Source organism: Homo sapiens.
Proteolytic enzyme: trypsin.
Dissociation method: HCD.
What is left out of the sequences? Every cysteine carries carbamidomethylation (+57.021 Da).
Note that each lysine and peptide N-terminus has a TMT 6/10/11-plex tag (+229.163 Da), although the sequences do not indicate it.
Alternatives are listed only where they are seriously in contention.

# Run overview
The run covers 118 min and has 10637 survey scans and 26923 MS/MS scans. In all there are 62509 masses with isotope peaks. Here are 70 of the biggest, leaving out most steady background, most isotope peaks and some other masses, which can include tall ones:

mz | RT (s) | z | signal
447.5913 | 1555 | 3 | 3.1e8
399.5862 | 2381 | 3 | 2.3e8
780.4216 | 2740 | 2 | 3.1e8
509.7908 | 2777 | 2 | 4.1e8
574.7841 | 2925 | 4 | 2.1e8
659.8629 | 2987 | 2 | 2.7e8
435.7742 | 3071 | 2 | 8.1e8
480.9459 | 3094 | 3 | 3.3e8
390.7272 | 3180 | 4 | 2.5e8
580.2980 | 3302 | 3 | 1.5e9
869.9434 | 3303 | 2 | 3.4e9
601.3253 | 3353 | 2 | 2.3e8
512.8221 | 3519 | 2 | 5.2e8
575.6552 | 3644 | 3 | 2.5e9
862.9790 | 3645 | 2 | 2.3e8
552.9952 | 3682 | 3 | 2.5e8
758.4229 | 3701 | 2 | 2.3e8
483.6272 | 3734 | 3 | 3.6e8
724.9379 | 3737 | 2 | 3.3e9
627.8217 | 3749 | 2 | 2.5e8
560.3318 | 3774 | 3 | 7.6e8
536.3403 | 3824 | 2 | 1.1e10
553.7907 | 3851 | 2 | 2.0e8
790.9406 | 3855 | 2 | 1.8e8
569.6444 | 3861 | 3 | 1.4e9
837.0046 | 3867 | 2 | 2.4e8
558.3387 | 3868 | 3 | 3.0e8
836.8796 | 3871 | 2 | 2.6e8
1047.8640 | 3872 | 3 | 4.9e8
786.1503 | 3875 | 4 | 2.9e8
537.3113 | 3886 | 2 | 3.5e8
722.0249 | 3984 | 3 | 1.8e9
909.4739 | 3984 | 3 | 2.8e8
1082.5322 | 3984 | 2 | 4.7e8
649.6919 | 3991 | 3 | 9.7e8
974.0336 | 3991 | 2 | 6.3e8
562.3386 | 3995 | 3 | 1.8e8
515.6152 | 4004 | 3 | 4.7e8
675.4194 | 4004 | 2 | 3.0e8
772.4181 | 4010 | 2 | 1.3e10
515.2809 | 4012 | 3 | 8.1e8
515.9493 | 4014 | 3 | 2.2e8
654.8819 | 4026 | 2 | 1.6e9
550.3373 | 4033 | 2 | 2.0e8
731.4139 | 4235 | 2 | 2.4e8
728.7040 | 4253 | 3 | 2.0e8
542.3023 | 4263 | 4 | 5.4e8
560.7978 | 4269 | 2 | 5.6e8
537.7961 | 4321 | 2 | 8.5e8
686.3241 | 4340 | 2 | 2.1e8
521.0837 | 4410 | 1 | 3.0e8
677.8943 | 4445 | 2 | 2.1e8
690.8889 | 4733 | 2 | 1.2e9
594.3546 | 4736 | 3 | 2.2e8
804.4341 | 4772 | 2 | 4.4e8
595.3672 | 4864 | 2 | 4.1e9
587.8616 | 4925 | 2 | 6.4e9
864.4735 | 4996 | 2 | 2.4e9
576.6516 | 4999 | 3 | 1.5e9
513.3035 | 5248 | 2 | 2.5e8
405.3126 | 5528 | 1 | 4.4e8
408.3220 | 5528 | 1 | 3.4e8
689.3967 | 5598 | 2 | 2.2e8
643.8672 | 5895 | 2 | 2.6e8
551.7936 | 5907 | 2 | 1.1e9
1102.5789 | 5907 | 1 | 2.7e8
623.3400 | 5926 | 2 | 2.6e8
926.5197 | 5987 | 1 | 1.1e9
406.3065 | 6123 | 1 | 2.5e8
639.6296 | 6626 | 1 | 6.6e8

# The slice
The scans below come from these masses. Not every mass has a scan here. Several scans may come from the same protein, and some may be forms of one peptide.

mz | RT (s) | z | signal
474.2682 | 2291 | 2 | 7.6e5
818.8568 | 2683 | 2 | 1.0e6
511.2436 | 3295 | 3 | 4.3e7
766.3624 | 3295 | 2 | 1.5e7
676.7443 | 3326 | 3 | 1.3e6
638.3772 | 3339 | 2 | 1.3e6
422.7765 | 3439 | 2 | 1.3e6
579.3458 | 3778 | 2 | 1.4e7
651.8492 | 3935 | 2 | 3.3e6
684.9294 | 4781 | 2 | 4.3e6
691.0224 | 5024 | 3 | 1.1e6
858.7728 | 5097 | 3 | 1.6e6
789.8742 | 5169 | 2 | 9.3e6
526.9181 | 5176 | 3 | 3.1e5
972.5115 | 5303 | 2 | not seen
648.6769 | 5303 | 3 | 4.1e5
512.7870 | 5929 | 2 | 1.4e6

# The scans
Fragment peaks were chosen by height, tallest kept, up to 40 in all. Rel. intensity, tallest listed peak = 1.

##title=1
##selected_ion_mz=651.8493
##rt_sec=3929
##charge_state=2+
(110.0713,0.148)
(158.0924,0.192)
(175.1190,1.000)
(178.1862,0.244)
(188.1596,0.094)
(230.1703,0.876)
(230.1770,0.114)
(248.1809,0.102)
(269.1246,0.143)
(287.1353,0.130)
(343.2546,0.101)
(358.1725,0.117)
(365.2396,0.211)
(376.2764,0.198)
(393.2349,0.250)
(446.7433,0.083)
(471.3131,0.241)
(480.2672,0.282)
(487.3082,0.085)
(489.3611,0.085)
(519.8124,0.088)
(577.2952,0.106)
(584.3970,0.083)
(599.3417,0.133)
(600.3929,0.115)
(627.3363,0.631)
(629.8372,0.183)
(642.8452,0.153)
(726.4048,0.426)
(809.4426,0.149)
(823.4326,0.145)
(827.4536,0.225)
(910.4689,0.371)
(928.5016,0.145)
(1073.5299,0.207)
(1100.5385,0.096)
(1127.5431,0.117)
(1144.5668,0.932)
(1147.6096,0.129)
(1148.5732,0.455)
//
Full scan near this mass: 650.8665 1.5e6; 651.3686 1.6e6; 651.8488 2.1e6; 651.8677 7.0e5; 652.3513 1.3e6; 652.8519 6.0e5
Hits: {"YSFVTTAER": "99%"}
Source protein: Actin, aortic smooth muscle (ACTA2, P62736) (or a close relative)
Ion assignments: 158.0924 y1-NH3; 175.1190 y1; 230.1703 intact tag; 287.1353 y2-NH3; 358.1725 y3-NH3; 365.2396 a1; 393.2349 b1; 480.2672 b2; 577.2952 y5; 599.3417 a3; 627.3363 b3; 642.8452 p-H2O++; 726.4048 b4; 809.4426 b5-H2O; 823.4326 y7; 827.4536 b5; 910.4689 y8; 928.5016 b6

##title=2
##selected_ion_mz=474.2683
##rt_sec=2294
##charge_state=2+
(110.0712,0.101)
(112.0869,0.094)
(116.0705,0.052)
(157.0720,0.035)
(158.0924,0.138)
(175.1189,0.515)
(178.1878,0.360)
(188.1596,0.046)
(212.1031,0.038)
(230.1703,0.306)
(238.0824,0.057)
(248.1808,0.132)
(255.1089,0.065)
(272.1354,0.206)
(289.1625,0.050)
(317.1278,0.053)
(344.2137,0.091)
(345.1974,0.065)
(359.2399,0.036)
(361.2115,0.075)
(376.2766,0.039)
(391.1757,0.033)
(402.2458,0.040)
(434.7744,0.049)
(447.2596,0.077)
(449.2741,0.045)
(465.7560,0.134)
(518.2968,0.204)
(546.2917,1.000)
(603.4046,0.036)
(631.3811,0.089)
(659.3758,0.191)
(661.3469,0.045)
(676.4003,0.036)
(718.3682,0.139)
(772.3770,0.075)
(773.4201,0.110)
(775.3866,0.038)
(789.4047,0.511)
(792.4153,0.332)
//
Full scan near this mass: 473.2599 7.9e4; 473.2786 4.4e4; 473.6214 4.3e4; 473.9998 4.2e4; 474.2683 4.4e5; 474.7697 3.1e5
Hits: {"GGMAINR": "95%"}
Source protein: Bifunctional coenzyme A synthase (COASY, Q13057)
Ion assignments: 112.0869 imm(R-NH3); 158.0924 y1-NH3; 175.1189 y1; 230.1703 intact tag; 272.1354 y2-NH3; 289.1625 y2; 344.2137 b2; 402.2458 y3; 447.2596 a3; 465.7560 p-NH3++; 518.2968 a4; 546.2917 b4; 631.3811 a5; 659.3758 b5; 661.3469 y6; 773.4201 b6

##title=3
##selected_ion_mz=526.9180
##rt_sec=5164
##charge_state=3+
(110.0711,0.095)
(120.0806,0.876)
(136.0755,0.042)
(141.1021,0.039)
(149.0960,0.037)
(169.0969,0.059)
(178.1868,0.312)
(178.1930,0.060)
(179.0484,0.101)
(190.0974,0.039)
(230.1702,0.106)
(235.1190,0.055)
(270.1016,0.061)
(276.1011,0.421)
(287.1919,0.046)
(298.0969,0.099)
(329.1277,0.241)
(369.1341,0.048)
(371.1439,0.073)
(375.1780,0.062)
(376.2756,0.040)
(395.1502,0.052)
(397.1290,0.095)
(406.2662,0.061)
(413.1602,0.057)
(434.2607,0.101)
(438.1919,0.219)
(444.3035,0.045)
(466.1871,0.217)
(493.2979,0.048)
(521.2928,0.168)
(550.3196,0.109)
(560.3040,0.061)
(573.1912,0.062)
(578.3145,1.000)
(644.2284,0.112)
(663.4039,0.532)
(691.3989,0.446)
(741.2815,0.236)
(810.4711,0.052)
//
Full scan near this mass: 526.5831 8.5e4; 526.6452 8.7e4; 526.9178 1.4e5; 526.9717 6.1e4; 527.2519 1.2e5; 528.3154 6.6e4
Hits: {"GFSGIFPACHPC": "99%"}
Source protein: Laminin subunit beta-2 (LAMB2, P55268)
Ion assignments: 110.0711 imm(H); 120.0806 imm(F); 141.1021 int PA-CO; 169.0969 int PA; 179.0484 y1; 230.1702 intact tag; 235.1190 int HP; 270.1016 int CH-CO; 276.1011 y2; 287.1919 b1; 298.0969 int CH; 329.1277 int PAC; 369.1341 int ACH; 371.1439 y6++; 395.1502 y3-H2O; 406.2662 a2; 413.1602 y3; 434.2607 b2; 466.1871 int PACH; 493.2979 a3; 521.2928 b3; 550.3196 a4; 560.3040 b4-H2O; 573.1912 y4; 578.3145 b4; 644.2284 y5; 663.4039 a5; 691.3989 b5; 741.2815 y6

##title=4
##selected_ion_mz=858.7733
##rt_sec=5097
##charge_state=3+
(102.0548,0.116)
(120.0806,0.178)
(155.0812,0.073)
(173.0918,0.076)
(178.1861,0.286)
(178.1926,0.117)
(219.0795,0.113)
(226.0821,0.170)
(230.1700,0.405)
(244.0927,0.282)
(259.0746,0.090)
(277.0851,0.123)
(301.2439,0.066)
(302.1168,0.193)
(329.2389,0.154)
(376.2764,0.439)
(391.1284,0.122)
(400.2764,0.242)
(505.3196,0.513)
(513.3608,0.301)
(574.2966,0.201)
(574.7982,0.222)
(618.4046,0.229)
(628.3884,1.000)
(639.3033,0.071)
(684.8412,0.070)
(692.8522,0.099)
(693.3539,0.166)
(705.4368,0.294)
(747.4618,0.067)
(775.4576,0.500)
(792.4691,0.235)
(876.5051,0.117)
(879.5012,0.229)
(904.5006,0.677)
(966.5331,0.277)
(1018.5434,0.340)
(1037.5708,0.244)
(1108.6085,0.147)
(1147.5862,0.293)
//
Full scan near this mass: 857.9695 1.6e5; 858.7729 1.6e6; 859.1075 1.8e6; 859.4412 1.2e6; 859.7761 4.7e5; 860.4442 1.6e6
Hits: {"VALDFENEM[Oxidation]ATAASSSSLEK": "99%"}
Source protein: Actin, aortic smooth muscle (ACTA2, P62736) (or a close relative)
Ion assignments: 102.0548 imm(E); 120.0806 imm(F); 155.0812 int AT-H2O; 173.0918 int AT; 219.0795 int M[Oxidation]A; 226.0821 int EN-H2O; 230.1700 intact tag; 244.0927 int EN; 259.0746 int EM[Oxidation]-H2O; 277.0851 int EM[Oxidation]; 301.2439 a1; 329.2389 b1; 376.2764 y1; 391.1284 int NEM[Oxidation]; 400.2764 b2; 505.3196 y2; 513.3608 b3; 618.4046 y3; 628.3884 b4; 705.4368 y4; 747.4618 a5; 775.4576 b5; 792.4691 y5; 876.5051 a6; 879.5012 y6; 904.5006 b6; 966.5331 y7; 1018.5434 b7; 1037.5708 y8; 1108.6085 y9; 1147.5862 b8

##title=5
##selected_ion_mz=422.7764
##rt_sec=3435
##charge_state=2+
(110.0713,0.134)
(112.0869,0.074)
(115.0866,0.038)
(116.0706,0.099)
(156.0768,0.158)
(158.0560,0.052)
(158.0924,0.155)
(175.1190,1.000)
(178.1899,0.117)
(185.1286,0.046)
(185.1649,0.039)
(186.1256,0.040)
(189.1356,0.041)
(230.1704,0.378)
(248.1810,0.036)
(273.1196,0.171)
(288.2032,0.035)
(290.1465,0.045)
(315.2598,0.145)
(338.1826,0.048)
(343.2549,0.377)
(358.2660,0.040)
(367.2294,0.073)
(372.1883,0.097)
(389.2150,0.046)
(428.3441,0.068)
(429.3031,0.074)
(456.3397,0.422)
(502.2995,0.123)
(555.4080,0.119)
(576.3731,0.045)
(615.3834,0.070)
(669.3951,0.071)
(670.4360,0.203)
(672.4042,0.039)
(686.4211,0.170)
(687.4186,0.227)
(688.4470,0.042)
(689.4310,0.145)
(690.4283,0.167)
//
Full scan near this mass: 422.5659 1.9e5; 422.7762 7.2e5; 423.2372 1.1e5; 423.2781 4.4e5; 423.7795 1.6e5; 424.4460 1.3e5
Hits: unidentified

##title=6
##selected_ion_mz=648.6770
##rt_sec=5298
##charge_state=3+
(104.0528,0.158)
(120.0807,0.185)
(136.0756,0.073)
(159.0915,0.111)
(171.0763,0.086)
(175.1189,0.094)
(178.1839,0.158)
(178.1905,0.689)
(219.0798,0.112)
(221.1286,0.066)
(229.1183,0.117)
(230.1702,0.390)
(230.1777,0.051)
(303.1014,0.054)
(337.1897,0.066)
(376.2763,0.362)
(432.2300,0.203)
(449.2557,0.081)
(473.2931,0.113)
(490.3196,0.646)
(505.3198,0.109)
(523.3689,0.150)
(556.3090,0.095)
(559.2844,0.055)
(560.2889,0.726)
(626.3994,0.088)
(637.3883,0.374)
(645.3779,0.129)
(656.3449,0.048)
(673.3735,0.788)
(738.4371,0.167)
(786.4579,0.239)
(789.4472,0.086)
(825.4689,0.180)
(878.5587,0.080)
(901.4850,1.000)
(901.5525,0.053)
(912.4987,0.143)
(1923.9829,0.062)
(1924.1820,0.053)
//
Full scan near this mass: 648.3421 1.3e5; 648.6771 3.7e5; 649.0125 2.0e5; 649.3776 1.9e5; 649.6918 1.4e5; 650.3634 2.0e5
Hits: {"SDQLLDMSSTFNK": "99%"}
Source protein: Vesicle-associated membrane protein 5 (VAMP5, O95183)
Ion assignments: 104.0528 imm(M); 120.0807 imm(F); 219.0798 int MS; 229.1183 int LD; 230.1702 intact tag; 376.2763 y1; 432.2300 b2; 473.2931 y2-NH3; 490.3196 y2; 560.2889 b3; 637.3883 y3; 645.3779 a4; 656.3449 b4-NH3; 673.3735 b4; 738.4371 y4; 786.4579 b5; 825.4689 y5; 901.4850 b6; 912.4987 y6

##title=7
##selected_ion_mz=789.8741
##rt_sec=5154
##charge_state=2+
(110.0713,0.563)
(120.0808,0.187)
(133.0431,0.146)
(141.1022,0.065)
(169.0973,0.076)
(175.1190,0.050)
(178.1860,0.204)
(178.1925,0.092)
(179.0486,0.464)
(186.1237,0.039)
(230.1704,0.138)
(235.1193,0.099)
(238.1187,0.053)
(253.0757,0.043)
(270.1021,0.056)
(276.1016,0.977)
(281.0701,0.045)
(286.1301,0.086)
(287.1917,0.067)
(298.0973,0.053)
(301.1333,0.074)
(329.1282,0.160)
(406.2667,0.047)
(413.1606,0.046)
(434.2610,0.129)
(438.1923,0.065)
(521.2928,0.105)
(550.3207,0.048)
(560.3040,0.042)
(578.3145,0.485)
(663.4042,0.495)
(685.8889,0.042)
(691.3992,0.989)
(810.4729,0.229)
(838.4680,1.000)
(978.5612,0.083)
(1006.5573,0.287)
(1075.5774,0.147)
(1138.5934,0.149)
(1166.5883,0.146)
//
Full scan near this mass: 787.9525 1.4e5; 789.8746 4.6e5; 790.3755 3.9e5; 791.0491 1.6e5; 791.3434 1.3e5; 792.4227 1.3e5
The same neutral mass as scan 3, at another charge and at about the same time. Recurring here: scan 3's b1, b2, b3, b4, b5, y1, y2 and y3.
Hits: {"GFSGIFPACHPC": "99%"}
Source protein: Laminin subunit beta-2 (LAMB2, P55268)
Ion assignments: 110.0713 imm(H); 120.0808 imm(F); 133.0431 imm(C(cam)); 141.1022 int PA-CO; 169.0973 int PA; 179.0486 y1; 230.1704 intact tag; 235.1193 int HP; 270.1021 int CH-CO; 276.1016 y2; 287.1917 b1; 298.0973 int CH; 329.1282 int PAC; 406.2667 a2; 413.1606 y3; 434.2610 b2; 521.2928 b3; 550.3207 a4; 560.3040 b4-H2O; 578.3145 b4; 663.4042 a5; 691.3992 b5; 810.4729 a6; 838.4680 b6; 978.5612 a8; 1006.5573 b8; 1138.5934 a9; 1166.5883 b9

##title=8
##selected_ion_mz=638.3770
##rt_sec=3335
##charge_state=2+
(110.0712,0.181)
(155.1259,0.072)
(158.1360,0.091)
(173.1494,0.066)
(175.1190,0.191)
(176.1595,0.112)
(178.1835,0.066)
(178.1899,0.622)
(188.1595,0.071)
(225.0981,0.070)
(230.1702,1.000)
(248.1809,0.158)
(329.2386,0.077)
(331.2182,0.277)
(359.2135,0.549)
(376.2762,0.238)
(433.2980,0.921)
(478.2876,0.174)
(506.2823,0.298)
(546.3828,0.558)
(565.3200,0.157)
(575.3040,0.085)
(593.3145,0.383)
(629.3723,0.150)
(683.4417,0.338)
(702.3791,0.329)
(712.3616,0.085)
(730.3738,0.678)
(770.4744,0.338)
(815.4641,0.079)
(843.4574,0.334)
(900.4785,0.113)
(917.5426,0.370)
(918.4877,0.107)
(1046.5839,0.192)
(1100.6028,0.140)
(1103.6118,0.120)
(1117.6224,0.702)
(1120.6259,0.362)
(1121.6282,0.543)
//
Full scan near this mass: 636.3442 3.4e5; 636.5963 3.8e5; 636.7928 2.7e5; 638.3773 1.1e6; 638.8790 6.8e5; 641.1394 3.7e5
Hits: {"EFSHLGK": "99%"}
Source protein: Vitamin D-binding protein (GC, P02774)
Ion assignments: 110.0712 imm(H); 225.0981 int SH; 230.1702 intact tag; 331.2182 a1; 359.2135 b1; 376.2762 y1; 433.2980 y2; 478.2876 a2; 506.2823 b2; 546.3828 y3; 565.3200 a3; 575.3040 b3-H2O; 593.3145 b3; 629.3723 p-H2O++; 683.4417 y4; 702.3791 a4; 712.3616 b4-H2O; 730.3738 b4; 770.4744 y5; 815.4641 a5; 843.4574 b5; 900.4785 b6; 917.5426 y6

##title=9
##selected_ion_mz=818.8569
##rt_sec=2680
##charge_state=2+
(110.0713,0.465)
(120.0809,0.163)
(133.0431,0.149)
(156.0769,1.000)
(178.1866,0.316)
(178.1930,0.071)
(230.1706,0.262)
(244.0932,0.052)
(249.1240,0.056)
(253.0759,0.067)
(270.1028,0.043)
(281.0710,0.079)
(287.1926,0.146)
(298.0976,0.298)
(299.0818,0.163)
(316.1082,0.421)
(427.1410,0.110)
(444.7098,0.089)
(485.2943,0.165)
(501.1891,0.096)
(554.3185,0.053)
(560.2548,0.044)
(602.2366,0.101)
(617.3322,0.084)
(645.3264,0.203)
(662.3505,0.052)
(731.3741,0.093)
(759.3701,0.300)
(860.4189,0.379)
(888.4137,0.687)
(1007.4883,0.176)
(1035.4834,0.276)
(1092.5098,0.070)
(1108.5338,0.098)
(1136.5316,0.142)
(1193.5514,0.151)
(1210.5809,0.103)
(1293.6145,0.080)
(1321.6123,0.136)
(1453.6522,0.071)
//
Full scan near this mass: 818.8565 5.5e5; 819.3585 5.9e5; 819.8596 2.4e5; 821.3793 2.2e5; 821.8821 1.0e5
Hits: {"GPTCNEFTGQCH": "99%"}
Source protein: Laminin subunit beta-2 (LAMB2, P55268)
Ion assignments: 110.0713 imm(H); 120.0809 imm(F); 133.0431 imm(C(cam)); 156.0769 y1; 230.1706 intact tag; 244.0932 int NE; 249.1240 int FT; 287.1926 b1; 298.0976 y2-H2O; 316.1082 y2; 427.1410 y3-NH3; 485.2943 b3; 501.1891 y4; 602.2366 y5; 617.3322 a4; 645.3264 b4; 731.3741 a5; 759.3701 b5; 860.4189 a6; 888.4137 b6; 1007.4883 a7; 1035.4834 b7; 1108.5338 a8; 1136.5316 b8; 1193.5514 b9; 1293.6145 a10; 1321.6123 b10

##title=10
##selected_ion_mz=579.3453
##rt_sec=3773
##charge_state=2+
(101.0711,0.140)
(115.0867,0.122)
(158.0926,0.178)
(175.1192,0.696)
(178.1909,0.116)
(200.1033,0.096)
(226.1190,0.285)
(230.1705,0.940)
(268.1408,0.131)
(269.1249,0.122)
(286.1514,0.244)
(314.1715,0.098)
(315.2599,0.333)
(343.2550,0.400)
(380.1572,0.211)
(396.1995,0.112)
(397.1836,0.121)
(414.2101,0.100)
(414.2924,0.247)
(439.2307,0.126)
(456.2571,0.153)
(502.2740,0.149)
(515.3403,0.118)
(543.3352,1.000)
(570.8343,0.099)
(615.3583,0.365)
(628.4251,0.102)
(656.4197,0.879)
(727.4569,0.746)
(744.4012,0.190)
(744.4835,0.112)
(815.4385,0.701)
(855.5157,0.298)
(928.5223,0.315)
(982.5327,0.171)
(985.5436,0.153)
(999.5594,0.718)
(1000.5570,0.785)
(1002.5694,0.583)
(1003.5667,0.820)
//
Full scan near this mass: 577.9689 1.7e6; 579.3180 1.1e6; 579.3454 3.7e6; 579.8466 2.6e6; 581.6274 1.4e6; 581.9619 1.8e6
Hits: {"LAELAQQR": "99%"}
Source protein: Long-chain fatty acid transport protein 3 (SLC27A3, Q5K4L6)
Ion assignments: 101.0711 imm(Q); 158.0926 y1-NH3; 175.1192 y1; 200.1033 int AQ; 230.1705 intact tag; 286.1514 y2-NH3; 314.1715 int AEL; 315.2599 a1; 343.2550 b1; 414.2101 y3-NH3; 414.2924 b2; 502.2740 y4; 515.3403 a3; 543.3352 b3; 570.8343 p-NH3++; 615.3583 y5; 628.4251 a4; 656.4197 b4; 727.4569 b5; 744.4012 y6; 815.4385 y7; 855.5157 b6

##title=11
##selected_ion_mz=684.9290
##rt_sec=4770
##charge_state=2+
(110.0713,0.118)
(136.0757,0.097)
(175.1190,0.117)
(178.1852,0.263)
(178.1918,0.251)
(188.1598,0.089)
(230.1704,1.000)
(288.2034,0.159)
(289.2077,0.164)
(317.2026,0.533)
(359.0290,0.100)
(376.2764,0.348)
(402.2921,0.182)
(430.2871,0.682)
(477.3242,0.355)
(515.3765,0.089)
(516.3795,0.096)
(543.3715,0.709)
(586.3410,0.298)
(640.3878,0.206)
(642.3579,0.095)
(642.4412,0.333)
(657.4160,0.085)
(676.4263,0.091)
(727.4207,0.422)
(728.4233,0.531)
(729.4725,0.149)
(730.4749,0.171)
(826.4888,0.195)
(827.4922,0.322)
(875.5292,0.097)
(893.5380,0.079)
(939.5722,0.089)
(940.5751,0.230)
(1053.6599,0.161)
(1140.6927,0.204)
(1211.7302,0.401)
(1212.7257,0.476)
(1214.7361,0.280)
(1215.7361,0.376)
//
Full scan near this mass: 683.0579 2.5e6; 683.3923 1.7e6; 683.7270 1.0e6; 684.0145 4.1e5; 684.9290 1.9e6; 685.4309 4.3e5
Hits: {"SLLVSYTK": "99%"}
Source protein: Vitamin D-binding protein (GC, P02774)
Ion assignments: 136.0757 imm(Y); 230.1704 intact tag; 289.2077 a1; 317.2026 b1; 376.2764 y1; 402.2921 a2; 430.2871 b2; 477.3242 y2; 515.3765 a3; 543.3715 b3; 640.3878 y3; 642.4412 b4; 727.4207 y4; 729.4725 b5; 826.4888 y5; 939.5722 y6

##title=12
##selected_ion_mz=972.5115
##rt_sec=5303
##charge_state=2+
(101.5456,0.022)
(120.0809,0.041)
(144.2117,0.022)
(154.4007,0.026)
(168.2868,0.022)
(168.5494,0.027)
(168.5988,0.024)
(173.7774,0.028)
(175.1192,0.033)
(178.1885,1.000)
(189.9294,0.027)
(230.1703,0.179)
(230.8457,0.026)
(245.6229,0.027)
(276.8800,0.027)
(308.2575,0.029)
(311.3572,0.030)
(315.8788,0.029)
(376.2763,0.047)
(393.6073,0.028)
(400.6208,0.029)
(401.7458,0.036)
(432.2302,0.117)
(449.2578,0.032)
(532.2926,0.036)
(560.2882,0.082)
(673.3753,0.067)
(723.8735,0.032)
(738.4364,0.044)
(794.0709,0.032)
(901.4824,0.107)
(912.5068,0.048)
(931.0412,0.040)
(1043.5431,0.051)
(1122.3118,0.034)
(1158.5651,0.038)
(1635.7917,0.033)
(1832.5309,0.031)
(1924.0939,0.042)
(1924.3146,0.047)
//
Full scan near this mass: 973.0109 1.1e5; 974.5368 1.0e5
Same neutral mass as scan 6, in a different charge state and at about the same time. The peaks in common include that scan's b2, b3, b4, b6, y1, y4 and y6.
Hits: {"SDQLLDMSSTFNK": "99%"}
Source protein: Vesicle-associated membrane protein 5 (VAMP5, O95183)
Ion assignments: 120.0809 imm(F); 230.1703 intact tag; 376.2763 y1; 432.2302 b2; 532.2926 a3; 560.2882 b3; 673.3753 b4; 738.4364 y4; 901.4824 b6; 912.5068 y6; 1043.5431 y7; 1158.5651 y8

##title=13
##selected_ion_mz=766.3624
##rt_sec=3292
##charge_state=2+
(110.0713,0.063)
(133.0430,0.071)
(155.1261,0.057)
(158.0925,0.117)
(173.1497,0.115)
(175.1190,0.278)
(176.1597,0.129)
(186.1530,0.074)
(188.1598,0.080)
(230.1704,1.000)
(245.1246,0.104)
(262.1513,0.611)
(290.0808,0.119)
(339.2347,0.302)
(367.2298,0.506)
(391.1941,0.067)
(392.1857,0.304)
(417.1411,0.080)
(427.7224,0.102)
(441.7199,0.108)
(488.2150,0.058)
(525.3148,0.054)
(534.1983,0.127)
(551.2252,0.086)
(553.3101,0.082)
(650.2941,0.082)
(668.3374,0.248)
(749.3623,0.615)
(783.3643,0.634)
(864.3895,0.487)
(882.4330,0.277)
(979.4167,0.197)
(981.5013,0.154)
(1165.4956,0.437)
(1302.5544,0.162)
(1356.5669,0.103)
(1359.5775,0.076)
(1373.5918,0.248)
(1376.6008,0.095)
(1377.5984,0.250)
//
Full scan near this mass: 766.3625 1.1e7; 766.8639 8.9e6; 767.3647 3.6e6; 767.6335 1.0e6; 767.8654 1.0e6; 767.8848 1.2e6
Hits: {"HWDDVVCESR": "99%"}
Source protein: Laminin subunit beta-2 (LAMB2, P55268)
Ion assignments: 110.0713 imm(H); 133.0430 imm(C(cam)); 158.0925 y1-NH3; 175.1190 y1; 230.1704 intact tag; 245.1246 y2-NH3; 262.1513 y2; 290.0808 int CE; 339.2347 a1; 367.2298 b1; 391.1941 y3; 417.1411 int WDD; 441.7199 b5++; 488.2150 int VVCE; 525.3148 a2; 534.1983 y4-NH3; 551.2252 y4; 553.3101 b2; 650.2941 y5; 668.3374 b3; 749.3623 y6; 783.3643 b4; 864.3895 y7; 882.4330 b5; 979.4167 y8; 981.5013 b6; 1165.4956 y9

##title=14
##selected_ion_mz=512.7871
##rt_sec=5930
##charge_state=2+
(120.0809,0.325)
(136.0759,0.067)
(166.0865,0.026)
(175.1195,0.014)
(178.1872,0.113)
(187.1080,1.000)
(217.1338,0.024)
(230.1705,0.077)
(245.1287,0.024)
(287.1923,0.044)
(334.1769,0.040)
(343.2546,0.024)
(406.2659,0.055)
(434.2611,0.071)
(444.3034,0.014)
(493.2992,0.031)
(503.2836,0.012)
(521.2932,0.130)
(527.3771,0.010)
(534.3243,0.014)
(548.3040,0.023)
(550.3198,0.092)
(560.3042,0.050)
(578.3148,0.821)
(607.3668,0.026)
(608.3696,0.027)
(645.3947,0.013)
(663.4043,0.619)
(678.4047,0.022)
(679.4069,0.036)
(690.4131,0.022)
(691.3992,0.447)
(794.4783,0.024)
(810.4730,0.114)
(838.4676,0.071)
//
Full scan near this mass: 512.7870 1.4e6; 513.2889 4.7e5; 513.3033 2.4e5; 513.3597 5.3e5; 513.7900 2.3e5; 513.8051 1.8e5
Compared with scan 3, the neutral mass is about 554.17 Da lighter. Shared peaks include scan 3's b1, b2, b3, b4 and b5. Moved by the same mass: scan 3's y6 to 187.1080 (y2 here).
Hits: {"GFSGIFPA": "99%"}
Source protein: Laminin subunit beta-2 (LAMB2, P55268)
Ion assignments: 120.0809 imm(F); 187.1080 y2; 217.1338 int FP-CO; 230.1705 intact tag; 245.1287 int FP; 287.1923 b1; 334.1769 y3; 406.2659 a2; 434.2611 b2; 493.2992 a3; 503.2836 b3-H2O; 521.2932 b3; 550.3198 a4; 560.3042 b4-H2O; 578.3148 b4; 663.4043 a5; 691.3992 b5; 810.4730 a6; 838.4676 b6

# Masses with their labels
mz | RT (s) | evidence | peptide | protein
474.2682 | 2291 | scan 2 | GGMAINR | COASY
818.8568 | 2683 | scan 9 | GPTCNEFTGQCH | LAMB2
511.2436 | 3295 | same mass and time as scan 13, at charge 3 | HWDDVVCESR | LAMB2
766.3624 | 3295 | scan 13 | HWDDVVCESR | LAMB2
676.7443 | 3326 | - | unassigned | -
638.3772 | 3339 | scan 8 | EFSHLGK | GC
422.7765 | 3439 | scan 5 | unassigned | -
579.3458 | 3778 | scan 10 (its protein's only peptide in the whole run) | LAELAQQR | SLC27A3 (rests on one peptide)
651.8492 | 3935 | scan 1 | YSFVTTAER | ACTA2 (or a close relative)
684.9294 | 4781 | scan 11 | SLLVSYTK | GC
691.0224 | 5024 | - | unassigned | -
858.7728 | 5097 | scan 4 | VALDFENEM[Oxidation]ATAASSSSLEK | ACTA2 (or a close relative)
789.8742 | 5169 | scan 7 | GFSGIFPACHPC | LAMB2
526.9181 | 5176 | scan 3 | GFSGIFPACHPC | LAMB2
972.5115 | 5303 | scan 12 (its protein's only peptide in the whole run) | SDQLLDMSSTFNK | VAMP5 (rests on one peptide)
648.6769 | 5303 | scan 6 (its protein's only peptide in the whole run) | SDQLLDMSSTFNK | VAMP5 (rests on one peptide)
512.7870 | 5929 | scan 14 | GFSGIFPA | LAMB2

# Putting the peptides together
- Scans 1 and 4: 2 peptides of Actin, aortic smooth muscle (ACTA2, P62736). These scans cover residues 200-208 and 221-240 of its 377 residues. Each could also come from a close relative.
- Scans 3, 7, 9, 13 and 14: 4 peptides of Laminin subunit beta-2 (LAMB2, P55268). These scans cover residues 196-205, 1104-1115 and 1179-1190 of its 1798 residues.
- Scans 8 and 11: 2 peptides of Vitamin D-binding protein (GC, P02774). These scans cover residues 31-37 and 173-180 of its 474 residues.